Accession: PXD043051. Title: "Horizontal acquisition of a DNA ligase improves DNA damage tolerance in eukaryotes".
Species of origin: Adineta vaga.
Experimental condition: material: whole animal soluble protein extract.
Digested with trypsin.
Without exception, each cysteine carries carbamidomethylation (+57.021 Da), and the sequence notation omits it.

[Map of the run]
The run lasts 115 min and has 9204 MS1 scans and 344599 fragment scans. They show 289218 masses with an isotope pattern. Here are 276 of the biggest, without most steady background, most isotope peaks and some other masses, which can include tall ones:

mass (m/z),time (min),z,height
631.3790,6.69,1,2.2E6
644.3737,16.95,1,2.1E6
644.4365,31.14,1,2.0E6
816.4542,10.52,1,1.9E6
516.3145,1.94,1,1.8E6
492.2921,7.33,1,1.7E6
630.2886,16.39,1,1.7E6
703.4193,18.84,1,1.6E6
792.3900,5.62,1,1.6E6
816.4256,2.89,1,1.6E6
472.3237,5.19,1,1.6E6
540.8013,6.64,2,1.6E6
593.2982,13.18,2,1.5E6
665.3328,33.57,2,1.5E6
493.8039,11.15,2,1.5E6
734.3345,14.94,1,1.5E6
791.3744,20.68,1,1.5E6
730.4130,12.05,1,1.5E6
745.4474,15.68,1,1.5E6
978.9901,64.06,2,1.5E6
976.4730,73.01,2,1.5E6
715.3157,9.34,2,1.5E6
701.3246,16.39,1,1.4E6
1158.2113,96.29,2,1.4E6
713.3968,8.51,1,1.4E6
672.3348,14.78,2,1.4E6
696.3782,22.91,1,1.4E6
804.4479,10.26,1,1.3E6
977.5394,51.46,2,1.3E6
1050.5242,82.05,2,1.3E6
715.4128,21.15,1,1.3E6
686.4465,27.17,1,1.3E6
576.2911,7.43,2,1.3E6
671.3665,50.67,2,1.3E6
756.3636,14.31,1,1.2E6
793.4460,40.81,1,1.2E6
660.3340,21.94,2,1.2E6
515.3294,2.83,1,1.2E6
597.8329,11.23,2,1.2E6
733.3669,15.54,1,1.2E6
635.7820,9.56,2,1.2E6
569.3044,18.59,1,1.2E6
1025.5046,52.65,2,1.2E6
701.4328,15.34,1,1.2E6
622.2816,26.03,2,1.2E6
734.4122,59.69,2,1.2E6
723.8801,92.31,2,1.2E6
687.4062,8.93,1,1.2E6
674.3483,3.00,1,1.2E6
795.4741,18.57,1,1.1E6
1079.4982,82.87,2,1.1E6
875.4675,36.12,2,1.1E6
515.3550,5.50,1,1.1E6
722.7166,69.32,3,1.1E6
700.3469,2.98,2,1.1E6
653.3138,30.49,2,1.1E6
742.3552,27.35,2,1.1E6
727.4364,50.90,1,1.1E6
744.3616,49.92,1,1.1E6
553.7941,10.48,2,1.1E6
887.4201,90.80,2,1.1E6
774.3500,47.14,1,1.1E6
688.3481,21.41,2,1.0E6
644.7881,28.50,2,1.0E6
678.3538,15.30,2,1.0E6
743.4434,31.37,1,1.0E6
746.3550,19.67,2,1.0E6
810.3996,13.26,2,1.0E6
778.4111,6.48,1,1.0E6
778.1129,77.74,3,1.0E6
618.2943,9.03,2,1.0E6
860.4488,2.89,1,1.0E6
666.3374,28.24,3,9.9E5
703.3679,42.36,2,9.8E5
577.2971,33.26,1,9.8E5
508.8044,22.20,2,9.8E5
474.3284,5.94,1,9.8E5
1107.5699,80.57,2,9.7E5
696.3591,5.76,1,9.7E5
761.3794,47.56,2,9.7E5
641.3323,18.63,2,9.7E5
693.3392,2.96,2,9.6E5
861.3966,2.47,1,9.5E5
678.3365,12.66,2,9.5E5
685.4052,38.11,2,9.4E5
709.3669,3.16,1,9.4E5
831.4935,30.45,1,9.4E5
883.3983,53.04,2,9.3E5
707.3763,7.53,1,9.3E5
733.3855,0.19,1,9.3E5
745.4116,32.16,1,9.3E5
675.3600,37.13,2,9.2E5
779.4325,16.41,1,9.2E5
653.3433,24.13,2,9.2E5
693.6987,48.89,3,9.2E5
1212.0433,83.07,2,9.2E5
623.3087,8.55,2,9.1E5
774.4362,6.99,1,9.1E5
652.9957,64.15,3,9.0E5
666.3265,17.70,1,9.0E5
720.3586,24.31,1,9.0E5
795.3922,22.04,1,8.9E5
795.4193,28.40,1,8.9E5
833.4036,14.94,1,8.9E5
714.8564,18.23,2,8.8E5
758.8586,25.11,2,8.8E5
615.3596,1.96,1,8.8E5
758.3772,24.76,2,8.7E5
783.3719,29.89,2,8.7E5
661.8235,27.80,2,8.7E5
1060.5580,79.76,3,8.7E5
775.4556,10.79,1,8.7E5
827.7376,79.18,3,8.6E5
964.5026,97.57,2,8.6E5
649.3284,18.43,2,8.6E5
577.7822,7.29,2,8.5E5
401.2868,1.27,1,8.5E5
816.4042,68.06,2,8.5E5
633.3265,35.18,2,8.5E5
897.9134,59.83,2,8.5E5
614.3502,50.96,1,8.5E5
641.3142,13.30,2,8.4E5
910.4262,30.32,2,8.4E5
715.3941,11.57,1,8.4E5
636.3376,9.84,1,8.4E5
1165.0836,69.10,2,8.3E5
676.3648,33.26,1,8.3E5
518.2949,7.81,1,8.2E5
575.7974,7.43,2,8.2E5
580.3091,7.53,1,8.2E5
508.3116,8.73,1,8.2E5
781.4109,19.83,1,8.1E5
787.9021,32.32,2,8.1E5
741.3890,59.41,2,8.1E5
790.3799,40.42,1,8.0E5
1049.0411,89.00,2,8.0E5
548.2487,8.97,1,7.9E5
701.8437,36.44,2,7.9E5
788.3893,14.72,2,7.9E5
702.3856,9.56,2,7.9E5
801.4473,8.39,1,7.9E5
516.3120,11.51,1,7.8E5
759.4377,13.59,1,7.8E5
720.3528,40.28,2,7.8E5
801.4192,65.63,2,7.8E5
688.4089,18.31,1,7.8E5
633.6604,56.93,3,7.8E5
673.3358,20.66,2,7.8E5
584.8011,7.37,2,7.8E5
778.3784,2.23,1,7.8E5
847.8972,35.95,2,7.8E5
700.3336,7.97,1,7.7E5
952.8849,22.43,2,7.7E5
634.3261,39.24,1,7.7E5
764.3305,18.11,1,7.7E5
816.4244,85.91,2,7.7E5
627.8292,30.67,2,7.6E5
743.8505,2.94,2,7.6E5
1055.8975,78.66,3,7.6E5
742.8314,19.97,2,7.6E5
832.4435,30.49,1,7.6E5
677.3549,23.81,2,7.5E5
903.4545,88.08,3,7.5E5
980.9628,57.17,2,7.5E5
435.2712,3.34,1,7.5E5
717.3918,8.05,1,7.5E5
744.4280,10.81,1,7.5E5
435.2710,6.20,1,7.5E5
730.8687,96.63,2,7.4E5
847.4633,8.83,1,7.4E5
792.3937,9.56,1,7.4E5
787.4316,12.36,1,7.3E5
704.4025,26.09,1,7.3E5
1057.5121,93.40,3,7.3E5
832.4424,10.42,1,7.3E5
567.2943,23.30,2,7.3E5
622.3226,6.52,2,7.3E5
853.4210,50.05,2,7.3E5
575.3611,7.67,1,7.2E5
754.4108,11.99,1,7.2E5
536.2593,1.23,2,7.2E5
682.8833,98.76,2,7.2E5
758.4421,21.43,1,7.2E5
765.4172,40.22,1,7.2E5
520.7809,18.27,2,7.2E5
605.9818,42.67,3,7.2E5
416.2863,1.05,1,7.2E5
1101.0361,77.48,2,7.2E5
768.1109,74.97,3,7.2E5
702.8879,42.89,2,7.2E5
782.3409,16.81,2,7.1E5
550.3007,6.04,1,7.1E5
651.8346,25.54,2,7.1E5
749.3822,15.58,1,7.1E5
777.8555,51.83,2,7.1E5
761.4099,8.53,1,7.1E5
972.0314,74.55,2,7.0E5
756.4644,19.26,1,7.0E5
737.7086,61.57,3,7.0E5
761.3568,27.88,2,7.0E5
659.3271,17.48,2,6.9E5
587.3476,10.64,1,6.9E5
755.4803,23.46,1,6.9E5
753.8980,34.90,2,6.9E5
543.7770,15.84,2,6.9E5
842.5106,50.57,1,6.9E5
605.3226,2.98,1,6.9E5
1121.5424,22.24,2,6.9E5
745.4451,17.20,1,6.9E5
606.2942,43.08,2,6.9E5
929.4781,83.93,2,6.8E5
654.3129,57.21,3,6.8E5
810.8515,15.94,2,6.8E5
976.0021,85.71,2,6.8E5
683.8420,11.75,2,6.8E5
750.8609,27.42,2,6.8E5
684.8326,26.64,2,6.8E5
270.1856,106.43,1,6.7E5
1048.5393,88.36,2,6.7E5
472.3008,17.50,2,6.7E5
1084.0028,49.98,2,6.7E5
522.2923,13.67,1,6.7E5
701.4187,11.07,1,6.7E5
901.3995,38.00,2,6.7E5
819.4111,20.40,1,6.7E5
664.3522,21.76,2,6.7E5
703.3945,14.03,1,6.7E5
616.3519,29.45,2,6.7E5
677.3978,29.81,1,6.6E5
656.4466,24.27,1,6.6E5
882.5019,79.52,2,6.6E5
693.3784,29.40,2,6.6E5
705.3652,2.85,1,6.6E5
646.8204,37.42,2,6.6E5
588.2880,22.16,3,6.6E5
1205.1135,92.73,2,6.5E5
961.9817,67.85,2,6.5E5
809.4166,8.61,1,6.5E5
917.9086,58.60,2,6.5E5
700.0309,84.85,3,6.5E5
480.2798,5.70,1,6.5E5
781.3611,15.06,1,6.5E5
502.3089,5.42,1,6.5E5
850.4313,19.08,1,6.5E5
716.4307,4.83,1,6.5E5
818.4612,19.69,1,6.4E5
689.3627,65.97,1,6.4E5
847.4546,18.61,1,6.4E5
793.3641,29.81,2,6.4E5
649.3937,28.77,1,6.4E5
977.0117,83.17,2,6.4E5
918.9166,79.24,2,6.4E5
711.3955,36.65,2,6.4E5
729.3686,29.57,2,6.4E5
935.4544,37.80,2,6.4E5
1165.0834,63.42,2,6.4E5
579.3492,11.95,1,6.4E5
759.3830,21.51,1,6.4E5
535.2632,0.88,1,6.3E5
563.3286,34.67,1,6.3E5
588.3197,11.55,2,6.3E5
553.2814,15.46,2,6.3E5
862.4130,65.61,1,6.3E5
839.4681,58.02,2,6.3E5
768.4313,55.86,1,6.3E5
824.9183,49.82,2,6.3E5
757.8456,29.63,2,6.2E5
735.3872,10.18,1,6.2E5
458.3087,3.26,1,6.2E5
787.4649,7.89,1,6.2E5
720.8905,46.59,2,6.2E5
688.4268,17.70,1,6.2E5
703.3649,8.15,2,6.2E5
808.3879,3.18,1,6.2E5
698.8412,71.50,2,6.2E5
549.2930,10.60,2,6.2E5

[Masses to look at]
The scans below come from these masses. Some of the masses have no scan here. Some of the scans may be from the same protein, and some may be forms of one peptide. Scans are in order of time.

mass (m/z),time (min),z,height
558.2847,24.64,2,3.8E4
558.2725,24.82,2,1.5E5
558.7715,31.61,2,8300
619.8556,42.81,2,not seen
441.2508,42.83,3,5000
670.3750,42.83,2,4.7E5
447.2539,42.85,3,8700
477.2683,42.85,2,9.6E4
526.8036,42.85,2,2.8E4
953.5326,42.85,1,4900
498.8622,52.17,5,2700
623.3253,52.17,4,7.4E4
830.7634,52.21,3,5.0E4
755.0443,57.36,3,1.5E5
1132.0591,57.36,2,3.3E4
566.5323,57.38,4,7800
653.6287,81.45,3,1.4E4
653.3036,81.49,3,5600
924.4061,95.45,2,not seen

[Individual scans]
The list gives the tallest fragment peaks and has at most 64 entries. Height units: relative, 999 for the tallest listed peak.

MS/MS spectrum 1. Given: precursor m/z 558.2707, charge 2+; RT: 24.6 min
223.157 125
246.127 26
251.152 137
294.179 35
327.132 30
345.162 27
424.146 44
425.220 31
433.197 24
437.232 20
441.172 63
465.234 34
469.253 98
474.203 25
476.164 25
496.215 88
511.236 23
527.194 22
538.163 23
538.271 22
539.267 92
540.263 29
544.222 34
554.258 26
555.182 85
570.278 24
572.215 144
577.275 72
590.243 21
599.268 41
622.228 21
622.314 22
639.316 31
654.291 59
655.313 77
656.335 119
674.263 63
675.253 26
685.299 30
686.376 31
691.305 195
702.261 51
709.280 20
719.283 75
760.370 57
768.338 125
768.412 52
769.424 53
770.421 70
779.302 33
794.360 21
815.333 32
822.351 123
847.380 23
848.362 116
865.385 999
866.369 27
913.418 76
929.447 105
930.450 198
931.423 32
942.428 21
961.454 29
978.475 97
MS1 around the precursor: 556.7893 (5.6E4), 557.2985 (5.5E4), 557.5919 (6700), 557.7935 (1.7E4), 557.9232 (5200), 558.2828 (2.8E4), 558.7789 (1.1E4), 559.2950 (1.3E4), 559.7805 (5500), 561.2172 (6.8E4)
What each peak is: 294.179 [y2] | 425.220 [y3] | 539.267 [y4] | 654.291 [y5] | 768.338 [y6] | 865.385 [y7] | 433.197 [y7++] | 978.475 [y8] | 251.152 [b2] | 577.275 [b5] | 691.305 [b6] | 822.351 [b7] | 847.380 [y7-H2O] | 848.362 [y7-NH3] | 961.454 [y8-NH3] | 223.157 [a2] | 794.360 [a7] | 327.132 [int PND] | 441.172 [int PNDN] | 572.215 [int PNDNM] | 719.283 [int PNDNMF]
Suggested sequence: HLPNDNMFK
ID confidence: confident

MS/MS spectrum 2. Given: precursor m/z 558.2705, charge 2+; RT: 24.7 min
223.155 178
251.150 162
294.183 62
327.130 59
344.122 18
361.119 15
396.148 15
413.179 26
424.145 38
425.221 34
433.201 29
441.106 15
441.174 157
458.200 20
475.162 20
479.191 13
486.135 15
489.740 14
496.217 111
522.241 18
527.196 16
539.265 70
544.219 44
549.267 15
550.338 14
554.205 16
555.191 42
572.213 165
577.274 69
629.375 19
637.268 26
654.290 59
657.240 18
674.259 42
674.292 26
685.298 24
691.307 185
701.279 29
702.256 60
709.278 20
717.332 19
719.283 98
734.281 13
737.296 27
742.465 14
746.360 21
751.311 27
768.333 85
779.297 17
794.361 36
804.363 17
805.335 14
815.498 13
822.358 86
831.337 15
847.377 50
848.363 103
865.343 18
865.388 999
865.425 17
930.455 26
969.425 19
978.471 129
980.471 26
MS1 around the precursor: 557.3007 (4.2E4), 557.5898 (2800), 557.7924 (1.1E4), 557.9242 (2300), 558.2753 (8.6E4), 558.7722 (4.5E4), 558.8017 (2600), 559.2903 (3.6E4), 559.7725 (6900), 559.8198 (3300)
Same precursor as scan 1 and at about the same time. Recurring here: scan 1's y2, y3, y4, y5, y6, y7, y7++ and y8.
What each peak is: 294.183 [y2] | 425.221 [y3] | 539.265 [y4] | 654.290 [y5] | 768.333 [y6] | 865.388 [y7] | 433.201 [y7++] | 978.471 [y8] | 489.740 [y8++] | 251.150 [b2] | 577.274 [b5] | 822.358 [b7] | 969.425 [b8] | 522.241 [y4-NH3] | 637.268 [y5-NH3] | 751.311 [y6-NH3] | 847.377 [y7-H2O] | 848.363 [y7-NH3] | 674.292 [b6-NH3] | 805.335 [b7-NH3] | 223.155 [a2] | 794.361 [a7] | 549.267 [parent-H2O++] | 327.130 [int PND] | 344.122 [int NDN] | 361.119 [int DNM] | 441.174 [int PNDN] | 475.162 [int NDNM] | 572.213 [int PNDNM] | 719.283 [int PNDNMF]
Suggested sequence: HLPNDNMFK
ID confidence: confident

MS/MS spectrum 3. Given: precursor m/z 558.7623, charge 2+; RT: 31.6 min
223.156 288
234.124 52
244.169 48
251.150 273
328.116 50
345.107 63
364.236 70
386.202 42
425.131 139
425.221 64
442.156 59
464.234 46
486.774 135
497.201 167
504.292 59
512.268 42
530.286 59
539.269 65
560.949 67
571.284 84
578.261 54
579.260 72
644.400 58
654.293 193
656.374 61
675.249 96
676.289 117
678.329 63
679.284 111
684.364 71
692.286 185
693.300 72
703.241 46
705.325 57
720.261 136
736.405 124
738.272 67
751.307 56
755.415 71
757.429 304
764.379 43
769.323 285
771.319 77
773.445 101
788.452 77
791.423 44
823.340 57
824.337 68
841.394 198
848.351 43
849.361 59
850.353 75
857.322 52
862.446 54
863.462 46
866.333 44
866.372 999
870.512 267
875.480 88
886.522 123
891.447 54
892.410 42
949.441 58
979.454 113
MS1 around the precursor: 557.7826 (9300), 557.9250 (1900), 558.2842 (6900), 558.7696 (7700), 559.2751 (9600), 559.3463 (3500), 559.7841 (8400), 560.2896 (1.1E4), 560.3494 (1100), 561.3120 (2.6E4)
Compared with scan 1, the neutral mass is about 0.98 Da heavier. Recurring here: that scan's b2, y3, y4 and y5. Shifted by that mass: that scan's b5 to 578.261, b7 to 823.340, y6 to 769.323, y7 to 866.372, y8 to 979.454.
What each peak is: 425.221 [y3] | 539.269 [y4] | 654.293 [y5] | 769.323 [y6] | 866.372 [y7] | 979.454 [y8] | 251.150 [b2] | 578.261 [b5] | 823.340 [b7] | 751.307 [y6-H2O] | 848.351 [y7-H2O] | 223.156 [a2] | 328.116 [int PN(+0.98)D] | 345.107 [int N(+0.98)DN] | 442.156 [int PN(+0.98)DN] | 720.261 [int PN(+0.98)DNMF]
Suggested sequence: HLPN(+0.98)DNMFK
ID confidence: confident

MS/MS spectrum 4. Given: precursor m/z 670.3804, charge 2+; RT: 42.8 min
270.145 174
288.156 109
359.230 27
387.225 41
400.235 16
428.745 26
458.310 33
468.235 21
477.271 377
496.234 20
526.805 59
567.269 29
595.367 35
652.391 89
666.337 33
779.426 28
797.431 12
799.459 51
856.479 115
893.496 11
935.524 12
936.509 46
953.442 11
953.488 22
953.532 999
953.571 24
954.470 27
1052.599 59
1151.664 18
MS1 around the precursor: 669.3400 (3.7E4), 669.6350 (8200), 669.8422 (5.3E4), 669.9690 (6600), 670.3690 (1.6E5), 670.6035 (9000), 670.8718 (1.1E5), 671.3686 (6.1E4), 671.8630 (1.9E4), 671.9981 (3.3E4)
What each peak is: 458.310 [y4] | 595.367 [y5] | 652.391 [y6] | 799.459 [y7] | 400.235 [y7++] | 856.479 [y8] | 428.745 [y8++] | 953.532 [y9] | 477.271 [y9++] | 1052.599 [y10] | 526.805 [y10++] | 1151.664 [y11] | 288.156 [b3] | 387.225 [b4] | 953.488 [b10] | 936.509 [y9-NH3] | 270.145 [b3-H2O] | 359.230 [a4] | 496.234 [int PGFGH] | 567.269 [int PGFGHA]
Suggested sequence: TSVVPGFGHAVLR
ID confidence: confident

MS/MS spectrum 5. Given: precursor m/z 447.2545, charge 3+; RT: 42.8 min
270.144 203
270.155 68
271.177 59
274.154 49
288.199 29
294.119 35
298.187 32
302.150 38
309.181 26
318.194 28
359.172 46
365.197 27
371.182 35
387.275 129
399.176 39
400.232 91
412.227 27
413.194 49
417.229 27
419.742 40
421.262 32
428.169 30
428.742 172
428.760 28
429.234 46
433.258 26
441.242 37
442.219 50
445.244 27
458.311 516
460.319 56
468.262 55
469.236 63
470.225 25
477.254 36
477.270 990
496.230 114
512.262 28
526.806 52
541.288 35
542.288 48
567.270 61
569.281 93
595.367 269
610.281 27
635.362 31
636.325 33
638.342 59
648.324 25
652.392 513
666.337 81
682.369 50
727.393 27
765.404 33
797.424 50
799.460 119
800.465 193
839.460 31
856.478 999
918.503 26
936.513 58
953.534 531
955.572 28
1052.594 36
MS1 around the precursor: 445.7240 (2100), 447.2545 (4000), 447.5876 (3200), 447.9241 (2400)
The same neutral mass as scan 4, in a different charge state and at about the same time. Shared peaks include that scan's y7, y7++, y8, y8++, y9, y9++, y10 and y10++.
What each peak is: 288.199 [y2] | 387.275 [y3] | 458.311 [y4] | 595.367 [y5] | 298.187 [y5++] | 652.392 [y6] | 799.460 [y7] | 400.232 [y7++] | 856.478 [y8] | 428.742 [y8++] | 953.534 [y9] | 477.270 [y9++] | 1052.594 [y10] | 526.806 [y10++] | 541.288 [b6] | 477.254 [b10++] | 271.177 [y2-NH3] | 635.362 [y6-NH3] | 839.460 [y8-NH3] | 936.513 [y9-NH3] | 270.144 [b3-H2O] | 302.150 [int PGF] | 359.172 [int PGFG] | 399.176 [int GFGH] | 413.194 [int FGHA] | 496.230 [int PGFGH] | 567.270 [int PGFGHA]
Suggested sequence: TSVVPGFGHAVLR
ID confidence: confident

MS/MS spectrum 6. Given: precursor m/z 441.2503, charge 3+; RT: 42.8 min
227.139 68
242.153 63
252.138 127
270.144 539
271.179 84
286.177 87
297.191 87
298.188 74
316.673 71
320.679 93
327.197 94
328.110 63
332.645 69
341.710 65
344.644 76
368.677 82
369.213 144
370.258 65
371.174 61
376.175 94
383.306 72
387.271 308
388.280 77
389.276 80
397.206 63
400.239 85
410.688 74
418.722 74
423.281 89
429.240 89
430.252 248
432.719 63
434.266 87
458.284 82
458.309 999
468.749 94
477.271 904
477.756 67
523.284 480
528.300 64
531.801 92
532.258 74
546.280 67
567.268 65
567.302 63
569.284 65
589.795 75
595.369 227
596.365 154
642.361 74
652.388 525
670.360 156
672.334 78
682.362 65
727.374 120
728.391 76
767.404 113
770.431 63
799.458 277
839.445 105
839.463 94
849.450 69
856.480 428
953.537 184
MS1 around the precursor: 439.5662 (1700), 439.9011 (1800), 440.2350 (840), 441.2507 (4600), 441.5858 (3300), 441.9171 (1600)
Relative to scan 5, this peptide measures about 18.01 Da lighter. Shared peaks include scan 5's y5, y5++, y6, y7, y7++, y8, y9 and y9++. Shifted by that mass: that scan's b6 to 523.284.
What each peak is: 387.271 [y3] | 458.309 [y4] | 595.369 [y5] | 298.188 [y5++] | 652.388 [y6] | 799.458 [y7] | 400.239 [y7++] | 856.480 [y8] | 953.537 [y9] | 477.271 [y9++] | 270.144 [b3] | 369.213 [b4] | 523.284 [b6] | 670.360 [b7] | 727.374 [b8] | 432.719 [b9++] | 271.179 [y2-NH3] | 839.445 [y8-NH3] | 468.749 [y9-NH3++] | 252.138 [b3-H2O] | 242.153 [a3] | 642.361 [a7] | 286.177 [int SVV] | 567.268 [int PGFGHA]
Suggested sequence: T(-18.01)SVVPGFGHAVLR
ID confidence: possible
Could also be: TS(-18.01)VVPGFGHAVLR - possible

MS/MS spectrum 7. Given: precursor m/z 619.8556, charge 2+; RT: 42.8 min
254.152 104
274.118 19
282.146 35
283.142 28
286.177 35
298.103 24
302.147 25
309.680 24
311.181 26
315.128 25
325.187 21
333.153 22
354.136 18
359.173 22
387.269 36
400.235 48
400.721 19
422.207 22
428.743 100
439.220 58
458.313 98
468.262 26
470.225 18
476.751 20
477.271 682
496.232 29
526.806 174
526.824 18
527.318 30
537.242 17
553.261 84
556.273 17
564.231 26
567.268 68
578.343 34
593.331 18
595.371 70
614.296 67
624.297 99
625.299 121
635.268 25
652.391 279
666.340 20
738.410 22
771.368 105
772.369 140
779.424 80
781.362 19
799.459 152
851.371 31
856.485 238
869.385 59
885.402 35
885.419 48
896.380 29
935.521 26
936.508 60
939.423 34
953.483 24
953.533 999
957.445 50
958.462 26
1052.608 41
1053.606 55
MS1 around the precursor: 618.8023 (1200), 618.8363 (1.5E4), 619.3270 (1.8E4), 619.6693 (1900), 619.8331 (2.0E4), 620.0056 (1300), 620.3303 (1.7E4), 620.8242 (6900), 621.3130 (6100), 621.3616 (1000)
Against scan 5, this peptide measures about 101.05 Da lighter. Recurring here: that scan's y7, y7++, y8, y8++, y9, y9++, y10 and y10++.
What each peak is: 387.269 [y3] | 458.313 [y4] | 595.371 [y5] | 652.391 [y6] | 799.459 [y7] | 400.235 [y7++] | 856.485 [y8] | 428.743 [y8++] | 953.533 [y9] | 477.271 [y9++] | 1052.608 [y10] | 526.806 [y10++] | 286.177 [b3] | 578.343 [y5-NH3] | 936.508 [y9-NH3] | 254.152 [int VPG] | 359.173 [int PGFG] | 496.232 [int PGFGH] | 567.268 [int PGFGHA]
Suggested sequence: SVVPGFGHAVLR
ID confidence: confident

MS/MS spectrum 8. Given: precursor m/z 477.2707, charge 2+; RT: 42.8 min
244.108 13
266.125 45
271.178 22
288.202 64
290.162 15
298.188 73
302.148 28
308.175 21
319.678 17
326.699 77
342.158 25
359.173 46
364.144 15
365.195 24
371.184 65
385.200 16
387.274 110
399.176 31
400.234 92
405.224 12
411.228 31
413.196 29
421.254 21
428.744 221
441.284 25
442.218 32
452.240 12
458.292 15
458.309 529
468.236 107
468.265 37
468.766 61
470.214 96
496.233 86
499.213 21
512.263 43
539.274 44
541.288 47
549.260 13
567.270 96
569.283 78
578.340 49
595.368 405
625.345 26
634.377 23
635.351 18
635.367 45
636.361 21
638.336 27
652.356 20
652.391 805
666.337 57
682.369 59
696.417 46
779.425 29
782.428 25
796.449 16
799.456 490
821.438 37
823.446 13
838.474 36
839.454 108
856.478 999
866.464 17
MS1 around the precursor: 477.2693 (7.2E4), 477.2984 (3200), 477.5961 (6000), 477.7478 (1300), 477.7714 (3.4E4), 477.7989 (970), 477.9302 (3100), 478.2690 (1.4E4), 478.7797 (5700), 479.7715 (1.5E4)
Relative to scan 7, the neutral mass is about 285.17 Da lighter. Shared peaks include scan 7's y3, y4, y5, y6, y7, y7++, y8 and y8++.
What each peak is: 288.202 [y2] | 387.274 [y3] | 458.309 [y4] | 595.368 [y5] | 298.188 [y5++] | 652.391 [y6] | 326.699 [y6++] | 799.456 [y7] | 400.234 [y7++] | 856.478 [y8] | 428.744 [y8++] | 302.148 [b3] | 359.173 [b4] | 496.233 [b5] | 567.270 [b6] | 666.337 [b7] | 779.425 [b8] | 271.178 [y2-NH3] | 441.284 [y4-NH3] | 578.340 [y5-NH3] | 635.367 [y6-NH3] | 782.428 [y7-NH3] | 839.454 [y8-NH3] | 549.260 [b6-H2O] | 468.236 [a5] | 539.274 [a6] | 468.265 [parent-H2O++] | 266.125 [int GHA] | 308.175 [int HAV] | 342.158 [int FGH] | 365.195 [int GHAV] | 399.176 [int GFGH] | 413.196 [int FGHA] | 421.254 [int HAVL]
Suggested sequence: PGFGHAVLR
ID confidence: confident

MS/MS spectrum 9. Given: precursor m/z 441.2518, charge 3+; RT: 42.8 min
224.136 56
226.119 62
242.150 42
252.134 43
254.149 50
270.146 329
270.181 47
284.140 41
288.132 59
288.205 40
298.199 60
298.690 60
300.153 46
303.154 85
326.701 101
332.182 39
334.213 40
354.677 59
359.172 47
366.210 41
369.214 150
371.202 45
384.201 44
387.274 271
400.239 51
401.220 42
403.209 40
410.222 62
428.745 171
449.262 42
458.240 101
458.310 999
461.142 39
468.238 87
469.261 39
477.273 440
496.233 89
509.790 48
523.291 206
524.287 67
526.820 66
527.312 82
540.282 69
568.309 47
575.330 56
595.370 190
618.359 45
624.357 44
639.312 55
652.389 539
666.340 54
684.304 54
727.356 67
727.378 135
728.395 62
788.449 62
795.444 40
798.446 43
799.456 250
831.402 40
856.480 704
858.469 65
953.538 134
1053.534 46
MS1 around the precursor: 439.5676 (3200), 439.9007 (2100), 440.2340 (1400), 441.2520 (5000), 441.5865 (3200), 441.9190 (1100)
Compared with scan 5, this peptide measures about 18.01 Da lighter. The peaks in common include scan 5's y5, y6, y7, y7++, y8, y8++, y9 and y9++. Moved by the same mass, divided by the ion's charge: that scan's b6 to 523.291, b10++ to 468.238.
What each peak is: 288.205 [y2] | 387.274 [y3] | 458.310 [y4] | 595.370 [y5] | 652.389 [y6] | 326.701 [y6++] | 799.456 [y7] | 400.239 [y7++] | 856.480 [y8] | 428.745 [y8++] | 953.538 [y9] | 477.273 [y9++] | 270.146 [b3] | 369.214 [b4] | 523.291 [b6] | 727.378 [b8] | 468.238 [b10++] | 252.134 [b3-H2O] | 242.150 [a3] | 254.149 [int VPG] | 359.172 [int PGFG] | 401.220 [int VPGF] | 496.233 [int PGFGH]
Suggested sequence: T(-18.01)SVVPGFGHAVLR
ID confidence: possible
Could also be: TS(-18.01)VVPGFGHAVLR - possible

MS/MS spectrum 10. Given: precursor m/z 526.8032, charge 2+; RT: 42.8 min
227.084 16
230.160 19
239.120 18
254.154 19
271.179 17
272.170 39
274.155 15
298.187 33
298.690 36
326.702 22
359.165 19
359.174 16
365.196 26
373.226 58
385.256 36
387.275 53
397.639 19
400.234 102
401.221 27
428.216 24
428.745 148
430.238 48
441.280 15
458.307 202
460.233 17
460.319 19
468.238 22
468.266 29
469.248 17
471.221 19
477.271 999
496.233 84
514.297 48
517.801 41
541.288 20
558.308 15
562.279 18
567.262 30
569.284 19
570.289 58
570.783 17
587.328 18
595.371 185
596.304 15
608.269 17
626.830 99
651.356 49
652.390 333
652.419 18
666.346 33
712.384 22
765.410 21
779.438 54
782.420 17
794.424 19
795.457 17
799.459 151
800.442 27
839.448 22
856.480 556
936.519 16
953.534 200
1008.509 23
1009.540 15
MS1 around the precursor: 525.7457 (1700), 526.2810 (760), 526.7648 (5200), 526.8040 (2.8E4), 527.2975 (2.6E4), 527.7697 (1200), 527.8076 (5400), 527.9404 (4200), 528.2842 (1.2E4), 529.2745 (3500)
Compared with scan 8, the neutral mass is about 99.06 Da heavier. The two peak together, so the shorter may have broken off the longer in the ion source. The peaks in common include scan 8's y5, y5++, y6, y6++, y7, y7++, y8 and y8++. Moved by the same mass: scan 8's b3 to 401.221 (b4 here), b6 to 666.346 (b7 here), b7 to 765.410 (b8 here).
What each peak is: 387.275 [y3] | 458.307 [y4] | 595.371 [y5] | 298.187 [y5++] | 652.390 [y6] | 326.702 [y6++] | 799.459 [y7] | 400.234 [y7++] | 856.480 [y8] | 428.745 [y8++] | 953.534 [y9] | 477.271 [y9++] | 254.154 [b3] | 401.221 [b4] | 666.346 [b7] | 765.410 [b8] | 271.179 [y2-NH3] | 441.280 [y4-NH3] | 782.420 [y7-NH3] | 839.448 [y8-NH3] | 936.519 [y9-NH3] | 373.226 [a4] | 517.801 [parent-H2O++] | 359.174 [int PGFG] | 365.196 [int GHAV] | 496.233 [int PGFGH]
Suggested sequence: VPGFGHAVLR
ID confidence: confident

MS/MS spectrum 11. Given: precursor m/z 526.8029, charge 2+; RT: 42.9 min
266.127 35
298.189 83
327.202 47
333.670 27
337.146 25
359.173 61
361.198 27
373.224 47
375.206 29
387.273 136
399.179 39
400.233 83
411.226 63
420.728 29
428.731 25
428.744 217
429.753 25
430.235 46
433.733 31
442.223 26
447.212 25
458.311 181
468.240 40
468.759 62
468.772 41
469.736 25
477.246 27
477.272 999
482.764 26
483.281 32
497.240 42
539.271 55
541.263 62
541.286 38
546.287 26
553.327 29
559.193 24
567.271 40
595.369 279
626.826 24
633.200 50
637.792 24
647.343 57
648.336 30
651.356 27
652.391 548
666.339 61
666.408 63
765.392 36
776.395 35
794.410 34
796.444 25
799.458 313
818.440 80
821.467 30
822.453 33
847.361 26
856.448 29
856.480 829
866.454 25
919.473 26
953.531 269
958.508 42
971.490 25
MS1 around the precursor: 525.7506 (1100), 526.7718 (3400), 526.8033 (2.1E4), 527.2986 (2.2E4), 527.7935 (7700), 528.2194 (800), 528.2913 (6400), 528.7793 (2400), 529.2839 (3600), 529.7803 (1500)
Same precursor as scan 10 and at about the same time. Recurring here: scan 10's y5++, y6, y7, y7++, y8, y8++, y9 and y9++.
What each peak is: 387.273 [y3] | 458.311 [y4] | 595.369 [y5] | 298.189 [y5++] | 652.391 [y6] | 799.458 [y7] | 400.233 [y7++] | 856.480 [y8] | 428.744 [y8++] | 953.531 [y9] | 477.272 [y9++] | 666.339 [b7] | 333.670 [b7++] | 468.759 [y9-NH3++] | 266.127 [int GHA] | 359.173 [int PGFG] | 399.179 [int GFGH] | 567.271 [int PGFGHA]
Suggested sequence: VPGFGHAVLR
ID confidence: confident

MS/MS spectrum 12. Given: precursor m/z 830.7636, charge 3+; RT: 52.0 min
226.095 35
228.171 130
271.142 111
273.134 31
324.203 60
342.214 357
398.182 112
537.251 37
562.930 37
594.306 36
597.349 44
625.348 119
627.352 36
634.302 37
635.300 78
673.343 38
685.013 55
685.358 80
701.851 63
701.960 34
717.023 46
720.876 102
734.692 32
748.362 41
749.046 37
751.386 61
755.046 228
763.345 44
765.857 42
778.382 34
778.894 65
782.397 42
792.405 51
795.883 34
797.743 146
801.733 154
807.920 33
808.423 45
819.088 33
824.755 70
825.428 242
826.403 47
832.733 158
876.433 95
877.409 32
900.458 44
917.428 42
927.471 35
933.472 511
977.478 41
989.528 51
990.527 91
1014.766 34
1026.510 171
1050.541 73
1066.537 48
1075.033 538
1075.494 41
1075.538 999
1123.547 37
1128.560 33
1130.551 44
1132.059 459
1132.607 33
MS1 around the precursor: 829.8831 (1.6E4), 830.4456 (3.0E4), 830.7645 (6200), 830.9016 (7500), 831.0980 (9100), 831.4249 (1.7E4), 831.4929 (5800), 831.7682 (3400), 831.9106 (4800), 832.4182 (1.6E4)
What each peak is: 635.300 [y5] | 763.345 [y6] | 876.433 [y7] | 989.528 [y8] | 685.358 [y12++] | 720.876 [y13++] | 778.382 [y14++] | 933.472 [y17++] | 1026.510 [y18++] | 1075.033 [y19++] | 1132.059 [y20++] | 755.046 [y20+++] | 797.743 [y21+++] | 228.171 [b2] | 342.214 [b3] | 625.348 [b5] | 1050.541 [b9] | 673.343 [b12++] | 701.851 [b13++] | 751.386 [b14++] | 807.920 [b15++] | 1066.537 [y19-NH3++] | 1123.547 [y20-NH3++] | 324.203 [b3-H2O] | 597.349 [a5] | 824.755 [parent-H2O+++] | 398.182 [int NPW] | 594.306 [int PWPNV] | 808.423 [b15++ 13C] | 1075.538 [y19++ 13C]
Suggested sequence: VKNPWPNVDAHSGVLLQHYGMK
ID confidence: confident

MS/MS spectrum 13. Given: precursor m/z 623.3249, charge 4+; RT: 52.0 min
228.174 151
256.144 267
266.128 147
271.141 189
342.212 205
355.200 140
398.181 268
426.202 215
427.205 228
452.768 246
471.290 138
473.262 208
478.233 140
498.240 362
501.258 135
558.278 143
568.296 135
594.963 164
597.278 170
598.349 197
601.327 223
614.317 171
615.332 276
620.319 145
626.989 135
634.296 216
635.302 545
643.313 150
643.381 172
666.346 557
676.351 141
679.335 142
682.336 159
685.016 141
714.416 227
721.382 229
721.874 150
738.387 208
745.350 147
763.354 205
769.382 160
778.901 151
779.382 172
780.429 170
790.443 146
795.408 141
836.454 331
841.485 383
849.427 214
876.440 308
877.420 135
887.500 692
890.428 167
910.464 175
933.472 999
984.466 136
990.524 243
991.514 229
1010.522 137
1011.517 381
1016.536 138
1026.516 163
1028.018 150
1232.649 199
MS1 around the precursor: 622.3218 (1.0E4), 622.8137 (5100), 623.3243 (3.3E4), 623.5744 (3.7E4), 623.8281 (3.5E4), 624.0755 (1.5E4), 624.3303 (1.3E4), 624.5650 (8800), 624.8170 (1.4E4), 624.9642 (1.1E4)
Same neutral mass as scan 12, at another charge and at about the same time. Recurring here: that scan's b2, b3, y5, y6, y7, y17++ and y18++.
What each peak is: 498.240 [y4] | 635.302 [y5] | 763.354 [y6] | 876.440 [y7] | 1232.649 [y11] | 933.472 [y17++] | 1026.516 [y18++] | 228.174 [b2] | 342.212 [b3] | 836.454 [b7] | 501.258 [b14+++] | 738.387 [b20+++] | 676.351 [y12-H2O++] | 769.382 [y14-H2O++] | 398.181 [int NPW] | 426.202 [int PNVD] | 634.296 [int PNVDAH]
Suggested sequence: VKNPWPNVDAHSGVLLQHYGMK
ID confidence: confident

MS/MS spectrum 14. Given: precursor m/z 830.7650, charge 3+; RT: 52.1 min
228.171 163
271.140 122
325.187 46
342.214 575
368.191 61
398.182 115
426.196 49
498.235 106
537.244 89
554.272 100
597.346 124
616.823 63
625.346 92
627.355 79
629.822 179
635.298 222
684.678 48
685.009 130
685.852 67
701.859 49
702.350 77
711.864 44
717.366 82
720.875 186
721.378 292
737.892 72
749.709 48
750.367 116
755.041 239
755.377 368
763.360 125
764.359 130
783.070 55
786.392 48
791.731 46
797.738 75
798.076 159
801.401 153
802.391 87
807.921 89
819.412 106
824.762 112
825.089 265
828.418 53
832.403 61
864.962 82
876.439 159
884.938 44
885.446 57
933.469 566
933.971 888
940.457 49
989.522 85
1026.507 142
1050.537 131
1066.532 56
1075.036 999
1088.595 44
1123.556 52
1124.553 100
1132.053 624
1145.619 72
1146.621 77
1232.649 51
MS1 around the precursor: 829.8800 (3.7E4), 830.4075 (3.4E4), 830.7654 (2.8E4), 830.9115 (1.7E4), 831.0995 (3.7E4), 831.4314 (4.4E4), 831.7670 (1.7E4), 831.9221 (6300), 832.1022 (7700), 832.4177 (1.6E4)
The same neutral mass as scan 13, in a different charge state and at about the same time. Shared peaks include scan 13's b3, y4, y5, y6, y7, y11, y17++ and y18++.
What each peak is: 498.235 [y4] | 635.298 [y5] | 763.360 [y6] | 876.439 [y7] | 989.522 [y8] | 1088.595 [y9] | 1145.619 [y10] | 1232.649 [y11] | 616.823 [y11++] | 720.875 [y13++] | 884.938 [y16++] | 933.469 [y17++] | 1026.507 [y18++] | 1075.036 [y19++] | 1132.053 [y20++] | 755.041 [y20+++] | 797.738 [y21+++] | 228.171 [b2] | 342.214 [b3] | 625.346 [b5] | 1050.537 [b9] | 629.822 [b11++] | 701.859 [b13++] | 807.921 [b15++] | 711.864 [y13-H2O++] | 1066.532 [y19-NH3++] | 1123.556 [y20-NH3++] | 325.187 [b3-NH3] | 819.412 [b7-NH3] | 824.762 [parent-H2O+++] | 825.089 [parent-NH3+++] | 398.182 [int NPW] | 426.196 [int PNVD] | 721.378 [y13++ 13C] | 755.377 [y20+++ 13C] | 798.076 [y21+++ 13C] | 885.446 [y16++ 13C] | 933.971 [y17++ 13C] | 1146.621 [y10 13C]
Suggested sequence: VKNPWPNVDAHSGVLLQHYGMK
ID confidence: confident

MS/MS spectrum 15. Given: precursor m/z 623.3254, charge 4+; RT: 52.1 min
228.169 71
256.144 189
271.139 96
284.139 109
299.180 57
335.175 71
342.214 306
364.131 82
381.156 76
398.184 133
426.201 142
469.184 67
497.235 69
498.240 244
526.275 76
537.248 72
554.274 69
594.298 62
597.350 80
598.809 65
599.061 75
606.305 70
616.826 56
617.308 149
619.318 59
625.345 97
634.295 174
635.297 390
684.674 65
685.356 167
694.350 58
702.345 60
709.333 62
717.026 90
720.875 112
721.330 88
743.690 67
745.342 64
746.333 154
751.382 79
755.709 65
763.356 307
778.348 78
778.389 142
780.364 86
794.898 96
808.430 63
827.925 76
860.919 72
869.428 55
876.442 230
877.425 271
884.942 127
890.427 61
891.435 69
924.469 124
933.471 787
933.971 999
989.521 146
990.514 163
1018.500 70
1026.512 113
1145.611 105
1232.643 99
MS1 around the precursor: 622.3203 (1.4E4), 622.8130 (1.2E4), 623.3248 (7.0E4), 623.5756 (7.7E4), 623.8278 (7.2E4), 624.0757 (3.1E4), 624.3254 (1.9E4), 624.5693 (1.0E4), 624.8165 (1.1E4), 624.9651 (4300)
Same neutral mass as scan 14, at another charge and at about the same time. Shared peaks include that scan's y8, y10, y11, y11++, y13++, y16++, y17++ and y18++.
What each peak is: 335.175 [y3] | 498.240 [y4] | 635.297 [y5] | 763.356 [y6] | 876.442 [y7] | 989.521 [y8] | 1145.611 [y10] | 1232.643 [y11] | 616.826 [y11++] | 685.356 [y12++] | 720.875 [y13++] | 778.389 [y14++] | 827.925 [y15++] | 884.942 [y16++] | 933.471 [y17++] | 1026.512 [y18++] | 684.674 [y18+++] | 717.026 [y19+++] | 228.169 [b2] | 342.214 [b3] | 625.345 [b5] | 751.382 [b14++] | 746.333 [y6-NH3] | 924.469 [y17-H2O++] | 597.350 [a5] | 256.144 [int PW-CO] | 284.139 [int PW] | 398.184 [int NPW] | 426.201 [int PNVD] | 497.235 [int PNVDA] | 526.275 [int KNPW] | 634.295 [int PNVDAH] | 709.333 [int PWPNVD] | 933.971 [y17++ 13C]
Suggested sequence: VKNPWPNVDAHSGVLLQHYGMK
ID confidence: confident

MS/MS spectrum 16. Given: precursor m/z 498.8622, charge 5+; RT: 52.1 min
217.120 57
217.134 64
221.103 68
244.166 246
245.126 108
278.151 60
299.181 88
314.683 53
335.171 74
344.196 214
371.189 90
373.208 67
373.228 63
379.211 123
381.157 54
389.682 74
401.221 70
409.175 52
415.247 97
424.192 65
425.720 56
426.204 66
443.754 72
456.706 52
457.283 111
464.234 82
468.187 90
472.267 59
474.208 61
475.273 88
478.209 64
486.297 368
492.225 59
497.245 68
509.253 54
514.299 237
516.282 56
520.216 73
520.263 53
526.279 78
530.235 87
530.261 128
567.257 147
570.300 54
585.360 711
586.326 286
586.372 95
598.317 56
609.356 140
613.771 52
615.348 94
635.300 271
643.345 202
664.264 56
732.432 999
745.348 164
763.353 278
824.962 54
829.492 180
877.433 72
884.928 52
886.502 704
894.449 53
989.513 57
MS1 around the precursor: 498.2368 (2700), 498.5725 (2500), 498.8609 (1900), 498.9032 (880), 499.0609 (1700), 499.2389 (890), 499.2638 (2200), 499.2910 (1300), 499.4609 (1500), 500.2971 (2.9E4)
The same neutral mass as scan 14, at another charge and at about the same time. Shared peaks include that scan's y5, y6, y8 and y16++.
What each peak is: 278.151 [y2] | 335.171 [y3] | 635.300 [y5] | 763.353 [y6] | 989.513 [y8] | 884.928 [y16++]
Suggested sequence: VKNPWPNVDAHSGVLLQHYGMK
ID confidence: probable

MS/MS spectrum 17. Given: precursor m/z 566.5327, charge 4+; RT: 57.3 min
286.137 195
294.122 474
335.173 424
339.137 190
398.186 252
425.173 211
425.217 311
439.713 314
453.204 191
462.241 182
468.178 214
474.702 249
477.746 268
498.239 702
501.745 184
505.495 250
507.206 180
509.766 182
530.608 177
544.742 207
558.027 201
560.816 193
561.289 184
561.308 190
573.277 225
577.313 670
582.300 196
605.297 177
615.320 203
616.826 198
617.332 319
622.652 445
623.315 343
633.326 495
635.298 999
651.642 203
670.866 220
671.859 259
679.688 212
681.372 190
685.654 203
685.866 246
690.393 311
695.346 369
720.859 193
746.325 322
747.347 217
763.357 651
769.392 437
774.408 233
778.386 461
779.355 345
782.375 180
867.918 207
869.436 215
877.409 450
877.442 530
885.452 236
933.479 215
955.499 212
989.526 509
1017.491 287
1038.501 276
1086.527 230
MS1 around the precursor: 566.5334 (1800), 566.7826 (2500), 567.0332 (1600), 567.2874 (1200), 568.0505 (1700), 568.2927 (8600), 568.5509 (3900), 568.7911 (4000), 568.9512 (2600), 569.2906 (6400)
Compared with scan 12, the neutral mass is about 227.17 Da lighter. Recurring here: scan 12's y5, y6, y8, y14++ and y17++. Shifted by that mass: that scan's b5 to 398.186 (b3 here).
What each peak is: 335.173 [y3] | 498.239 [y4] | 635.298 [y5] | 763.357 [y6] | 989.526 [y8] | 616.826 [y11++] | 778.386 [y14++] | 933.479 [y17++] | 622.652 [y17+++] | 398.186 [b3] | 746.325 [y6-NH3] | 769.392 [y14-H2O++] | 1017.491 [y18-H2O++]
Suggested sequence: NPWPNVDAHSGVLLQHYGMK
ID confidence: probable

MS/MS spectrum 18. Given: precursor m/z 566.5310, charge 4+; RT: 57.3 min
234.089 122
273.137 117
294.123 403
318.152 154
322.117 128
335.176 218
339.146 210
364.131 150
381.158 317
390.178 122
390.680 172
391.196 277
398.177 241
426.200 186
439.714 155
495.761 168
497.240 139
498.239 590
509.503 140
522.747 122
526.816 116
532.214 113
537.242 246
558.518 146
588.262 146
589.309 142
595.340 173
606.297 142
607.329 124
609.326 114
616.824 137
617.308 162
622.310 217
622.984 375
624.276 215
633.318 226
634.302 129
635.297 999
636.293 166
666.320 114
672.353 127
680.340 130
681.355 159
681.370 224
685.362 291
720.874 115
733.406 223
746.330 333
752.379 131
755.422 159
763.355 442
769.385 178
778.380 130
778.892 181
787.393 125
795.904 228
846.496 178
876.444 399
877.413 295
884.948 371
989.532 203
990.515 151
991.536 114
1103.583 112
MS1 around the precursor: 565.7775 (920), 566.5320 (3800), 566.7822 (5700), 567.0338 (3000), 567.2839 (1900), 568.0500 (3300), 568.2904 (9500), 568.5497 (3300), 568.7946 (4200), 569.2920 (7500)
Same precursor as scan 17 and at about the same time. The peaks in common include scan 17's b3, y3, y4, y5, y6, y8, y11++ and y14++.
What each peak is: 335.176 [y3] | 498.239 [y4] | 635.297 [y5] | 318.152 [y5++] | 763.355 [y6] | 876.444 [y7] | 989.532 [y8] | 616.824 [y11++] | 685.362 [y12++] | 720.874 [y13++] | 778.380 [y14++] | 884.948 [y16++] | 398.177 [b3] | 588.262 [b11++] | 746.330 [y6-NH3] | 769.385 [y14-H2O++] | 381.158 [b3-NH3] | 426.200 [int PNVD]
Suggested sequence: NPWPNVDAHSGVLLQHYGMK
ID confidence: confident

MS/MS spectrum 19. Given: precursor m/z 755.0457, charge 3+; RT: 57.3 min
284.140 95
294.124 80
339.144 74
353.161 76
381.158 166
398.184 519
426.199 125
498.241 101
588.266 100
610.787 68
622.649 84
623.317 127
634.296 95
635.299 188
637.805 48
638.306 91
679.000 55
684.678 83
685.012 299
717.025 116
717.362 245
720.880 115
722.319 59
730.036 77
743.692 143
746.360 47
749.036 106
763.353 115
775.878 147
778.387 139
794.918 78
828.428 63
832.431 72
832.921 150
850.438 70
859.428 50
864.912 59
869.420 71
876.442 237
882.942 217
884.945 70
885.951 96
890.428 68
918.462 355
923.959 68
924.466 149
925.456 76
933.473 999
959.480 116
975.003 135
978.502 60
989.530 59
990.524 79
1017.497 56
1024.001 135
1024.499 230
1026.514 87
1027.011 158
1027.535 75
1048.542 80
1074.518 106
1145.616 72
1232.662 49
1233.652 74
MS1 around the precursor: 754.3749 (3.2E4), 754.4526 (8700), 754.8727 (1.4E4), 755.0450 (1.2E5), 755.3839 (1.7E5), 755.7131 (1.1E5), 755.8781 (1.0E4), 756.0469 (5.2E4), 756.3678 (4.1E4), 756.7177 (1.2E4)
The same neutral mass as scan 17, in a different charge state and at about the same time. Shared peaks include scan 17's b3, y4, y5, y6, y8, y14++, y17++ and y17+++.
What each peak is: 498.241 [y4] | 635.299 [y5] | 763.353 [y6] | 876.442 [y7] | 989.530 [y8] | 1145.616 [y10] | 1232.662 [y11] | 720.880 [y13++] | 778.387 [y14++] | 884.945 [y16++] | 933.473 [y17++] | 622.649 [y17+++] | 1026.514 [y18++] | 684.678 [y18+++] | 717.025 [y19+++] | 398.184 [b3] | 588.266 [b11++] | 637.805 [b12++] | 924.466 [y17-H2O++] | 1017.497 [y18-H2O++] | 381.158 [b3-NH3] | 749.036 [parent-H2O+++] | 284.140 [int PW] | 353.161 [int AHSG] | 426.199 [int PNVD] | 634.296 [int PNVDAH] | 717.362 [y19+++ 13C] | 1027.011 [y18++ 13C]
Suggested sequence: NPWPNVDAHSGVLLQHYGMK
ID confidence: confident

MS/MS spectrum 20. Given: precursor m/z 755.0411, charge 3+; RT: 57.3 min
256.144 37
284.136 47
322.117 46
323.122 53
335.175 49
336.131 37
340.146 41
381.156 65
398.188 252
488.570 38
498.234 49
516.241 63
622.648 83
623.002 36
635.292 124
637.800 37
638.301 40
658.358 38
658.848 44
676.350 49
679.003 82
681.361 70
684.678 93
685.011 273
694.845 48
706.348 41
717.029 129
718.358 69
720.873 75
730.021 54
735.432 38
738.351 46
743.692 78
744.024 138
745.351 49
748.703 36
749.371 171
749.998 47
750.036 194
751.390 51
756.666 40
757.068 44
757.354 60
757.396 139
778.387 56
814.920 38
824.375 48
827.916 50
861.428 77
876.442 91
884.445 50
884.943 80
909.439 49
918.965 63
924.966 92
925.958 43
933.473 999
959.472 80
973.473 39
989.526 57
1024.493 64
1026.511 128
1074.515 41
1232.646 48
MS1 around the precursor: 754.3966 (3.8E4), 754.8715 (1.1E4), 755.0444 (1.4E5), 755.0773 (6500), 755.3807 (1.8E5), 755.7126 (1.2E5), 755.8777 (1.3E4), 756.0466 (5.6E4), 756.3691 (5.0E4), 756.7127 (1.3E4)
Same neutral mass as scan 17, in a different charge state and at about the same time. The peaks in common include that scan's b3, y3, y4, y5, y8, y14++, y17++ and y17+++.
What each peak is: 335.175 [y3] | 498.234 [y4] | 635.292 [y5] | 876.442 [y7] | 989.526 [y8] | 1232.646 [y11] | 720.873 [y13++] | 778.387 [y14++] | 827.916 [y15++] | 884.943 [y16++] | 933.473 [y17++] | 622.648 [y17+++] | 1026.511 [y18++] | 684.678 [y18+++] | 717.029 [y19+++] | 398.188 [b3] | 516.241 [b9++] | 637.800 [b12++] | 814.920 [b15++] | 676.350 [y12-H2O++] | 924.966 [y17-NH3++] | 381.156 [b3-NH3] | 749.371 [parent-NH3+++] | 638.301 [b12++ 13C]
Suggested sequence: NPWPNVDAHSGVLLQHYGMK
ID confidence: confident

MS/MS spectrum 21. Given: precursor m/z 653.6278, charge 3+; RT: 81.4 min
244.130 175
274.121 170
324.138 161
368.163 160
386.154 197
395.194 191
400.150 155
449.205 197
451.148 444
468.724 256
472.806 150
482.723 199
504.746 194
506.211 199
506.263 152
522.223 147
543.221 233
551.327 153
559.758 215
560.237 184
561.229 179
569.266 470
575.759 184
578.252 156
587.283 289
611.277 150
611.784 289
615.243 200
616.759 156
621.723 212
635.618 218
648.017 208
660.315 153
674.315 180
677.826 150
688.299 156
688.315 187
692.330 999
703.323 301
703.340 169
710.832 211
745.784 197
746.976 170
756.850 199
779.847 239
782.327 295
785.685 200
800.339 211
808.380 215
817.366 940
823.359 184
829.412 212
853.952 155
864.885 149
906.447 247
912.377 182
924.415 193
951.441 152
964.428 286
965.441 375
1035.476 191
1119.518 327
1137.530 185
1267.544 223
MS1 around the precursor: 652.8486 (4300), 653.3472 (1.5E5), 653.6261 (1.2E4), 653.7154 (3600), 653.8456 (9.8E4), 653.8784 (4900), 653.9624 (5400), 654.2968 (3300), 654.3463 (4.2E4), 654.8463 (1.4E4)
What each peak is: 522.223 [y4] | 692.330 [y6] | 823.359 [y7] | 924.415 [y8] | 244.130 [b2] | 703.323 [b5] | 817.366 [b6] | 964.428 [b7] | 482.723 [b7++] | 1035.476 [b8] | 1267.544 [b10] | 561.229 [y5-H2O] | 674.315 [y6-H2O] | 800.339 [b6-NH3] | 559.758 [b9-H2O++] | 710.832 [b12-NH3++] | 449.205 [int LGYD]
Suggested sequence: KDWSWNFATMLGYDN(-17.03)K
ID confidence: likely

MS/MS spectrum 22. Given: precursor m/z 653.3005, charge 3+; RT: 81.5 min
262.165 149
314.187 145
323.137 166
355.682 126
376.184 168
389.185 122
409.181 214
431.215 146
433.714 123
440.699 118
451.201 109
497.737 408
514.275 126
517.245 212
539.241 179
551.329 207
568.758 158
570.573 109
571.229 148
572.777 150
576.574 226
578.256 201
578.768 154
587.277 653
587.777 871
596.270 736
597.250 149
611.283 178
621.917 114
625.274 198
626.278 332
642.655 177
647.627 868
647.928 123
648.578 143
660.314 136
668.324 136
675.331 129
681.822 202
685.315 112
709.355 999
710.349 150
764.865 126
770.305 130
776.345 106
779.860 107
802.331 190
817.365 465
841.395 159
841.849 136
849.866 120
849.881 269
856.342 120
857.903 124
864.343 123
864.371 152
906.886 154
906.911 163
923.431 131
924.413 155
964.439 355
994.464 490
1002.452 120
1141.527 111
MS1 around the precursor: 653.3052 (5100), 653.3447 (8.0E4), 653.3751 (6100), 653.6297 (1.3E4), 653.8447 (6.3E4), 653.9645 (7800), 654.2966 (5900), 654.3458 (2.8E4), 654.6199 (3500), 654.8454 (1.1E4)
What each peak is: 376.184 [y3] | 539.241 [y4] | 596.270 [y5] | 709.355 [y6] | 923.431 [y8] | 994.464 [y9] | 497.737 [y9++] | 1141.527 [y10] | 857.903 [y14++] | 517.245 [b4] | 817.365 [b6] | 409.181 [b6++] | 964.439 [b7] | 625.274 [b10++] | 681.822 [b11++] | 578.256 [y5-H2O] | 906.886 [y15-NH3++] | 685.315 [b5-H2O] | 647.627 [parent-NH3+++]
Suggested sequence: KDWSWNFAT(-18.01)MLGYDNK
ID confidence: likely

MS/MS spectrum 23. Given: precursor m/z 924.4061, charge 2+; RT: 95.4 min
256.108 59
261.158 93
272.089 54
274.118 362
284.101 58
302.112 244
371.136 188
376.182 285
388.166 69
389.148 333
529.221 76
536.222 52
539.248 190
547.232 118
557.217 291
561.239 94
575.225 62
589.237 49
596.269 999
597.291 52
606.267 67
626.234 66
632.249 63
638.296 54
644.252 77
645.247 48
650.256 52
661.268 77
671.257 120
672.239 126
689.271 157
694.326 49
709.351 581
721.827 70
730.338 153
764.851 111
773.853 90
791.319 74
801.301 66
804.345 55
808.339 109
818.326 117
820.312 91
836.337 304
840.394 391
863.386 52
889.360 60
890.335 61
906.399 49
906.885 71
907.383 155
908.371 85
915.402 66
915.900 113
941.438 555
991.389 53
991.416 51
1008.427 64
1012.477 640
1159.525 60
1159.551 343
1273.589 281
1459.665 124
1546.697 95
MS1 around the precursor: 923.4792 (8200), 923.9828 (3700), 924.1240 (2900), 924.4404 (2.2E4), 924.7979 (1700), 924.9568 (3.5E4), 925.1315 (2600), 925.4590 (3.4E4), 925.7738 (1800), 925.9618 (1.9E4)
What each peak is: 261.158 [y2] | 376.182 [y3] | 539.248 [y4] | 596.269 [y5] | 709.351 [y6] | 840.394 [y7] | 941.438 [y8] | 1012.477 [y9] | 1159.551 [y10] | 1273.589 [y11] | 1459.665 [y12] | 730.338 [y12++] | 1546.697 [y13] | 773.853 [y13++] | 302.112 [b2] | 389.148 [b3] | 575.225 [b4] | 689.271 [b5] | 836.337 [b6] | 907.383 [b7] | 1008.427 [b8] | 721.827 [y12-NH3++] | 764.851 [y13-H2O++] | 284.101 [b2-H2O] | 371.136 [b3-H2O] | 557.217 [b4-H2O] | 671.257 [b5-H2O] | 672.239 [b5-NH3] | 818.326 [b6-H2O] | 889.360 [b7-H2O] | 890.335 [b7-NH3] | 991.389 [b8-NH3] | 274.118 [a2] | 547.232 [a4] | 808.339 [a6] | 915.402 [parent-H2O++] | 915.900 [parent-NH3++]
Suggested sequence: DWSWNFATMLGYDNK
ID confidence: confident

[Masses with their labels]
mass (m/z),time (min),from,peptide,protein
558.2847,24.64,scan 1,HLPNDNMFK,Citrate synthase (A0A813PEK1)
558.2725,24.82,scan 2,HLPNDNMFK,Citrate synthase (A0A813PEK1)
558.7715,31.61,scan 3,HLPN(+0.98)DNMFK,Citrate synthase (A0A813PEK1)
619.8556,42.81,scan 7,SVVPGFGHAVLR,Citrate synthase (A0A813PEK1)
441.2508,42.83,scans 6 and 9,T(-18.01)SVVPGFGHAVLR (site uncertain),Citrate synthase (A0A813PEK1)
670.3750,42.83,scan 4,TSVVPGFGHAVLR,Citrate synthase (A0A813PEK1)
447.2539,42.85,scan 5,TSVVPGFGHAVLR,Citrate synthase (A0A813PEK1)
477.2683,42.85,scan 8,PGFGHAVLR,Citrate synthase (A0A813PEK1)
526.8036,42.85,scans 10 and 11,VPGFGHAVLR,Citrate synthase (A0A813PEK1)
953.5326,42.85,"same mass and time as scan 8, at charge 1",PGFGHAVLR,Citrate synthase (A0A813PEK1)
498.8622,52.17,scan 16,VKNPWPNVDAHSGVLLQHYGMK,Citrate synthase (A0A813PEK1)
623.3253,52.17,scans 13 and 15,VKNPWPNVDAHSGVLLQHYGMK,Citrate synthase (A0A813PEK1)
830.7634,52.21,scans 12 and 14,VKNPWPNVDAHSGVLLQHYGMK,Citrate synthase (A0A813PEK1)
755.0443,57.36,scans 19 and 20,NPWPNVDAHSGVLLQHYGMK,Citrate synthase (A0A813PEK1)
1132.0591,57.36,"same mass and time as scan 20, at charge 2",NPWPNVDAHSGVLLQHYGMK,Citrate synthase (A0A813PEK1)
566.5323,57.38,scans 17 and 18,NPWPNVDAHSGVLLQHYGMK,Citrate synthase (A0A813PEK1)
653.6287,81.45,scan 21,KDWSWNFATMLGYDN(-17.03)K (uncertain),"Citrate synthase (A0A813PEK1), if the peptide is right"
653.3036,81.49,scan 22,KDWSWNFAT(-18.01)MLGYDNK (uncertain),"Citrate synthase (A0A813PEK1), if the peptide is right"
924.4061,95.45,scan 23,DWSWNFATMLGYDNK,Citrate synthase (A0A813PEK1)

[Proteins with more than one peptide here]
- Scans 1, 2, 3, 4, 5, 6, 7, 8, 9, 10, 11, 12, 13, 14, 15, 16, 17, 18, 19, 20 and 23: 8 peptides of Citrate synthase (EDS130_LOCUS4864, A0A813PEK1, Adineta ricciae). These scans cover residues 239-253, 342-354, 370-378 and 397-418 of its 475 residues. Scans 21 and 22 may belong here too.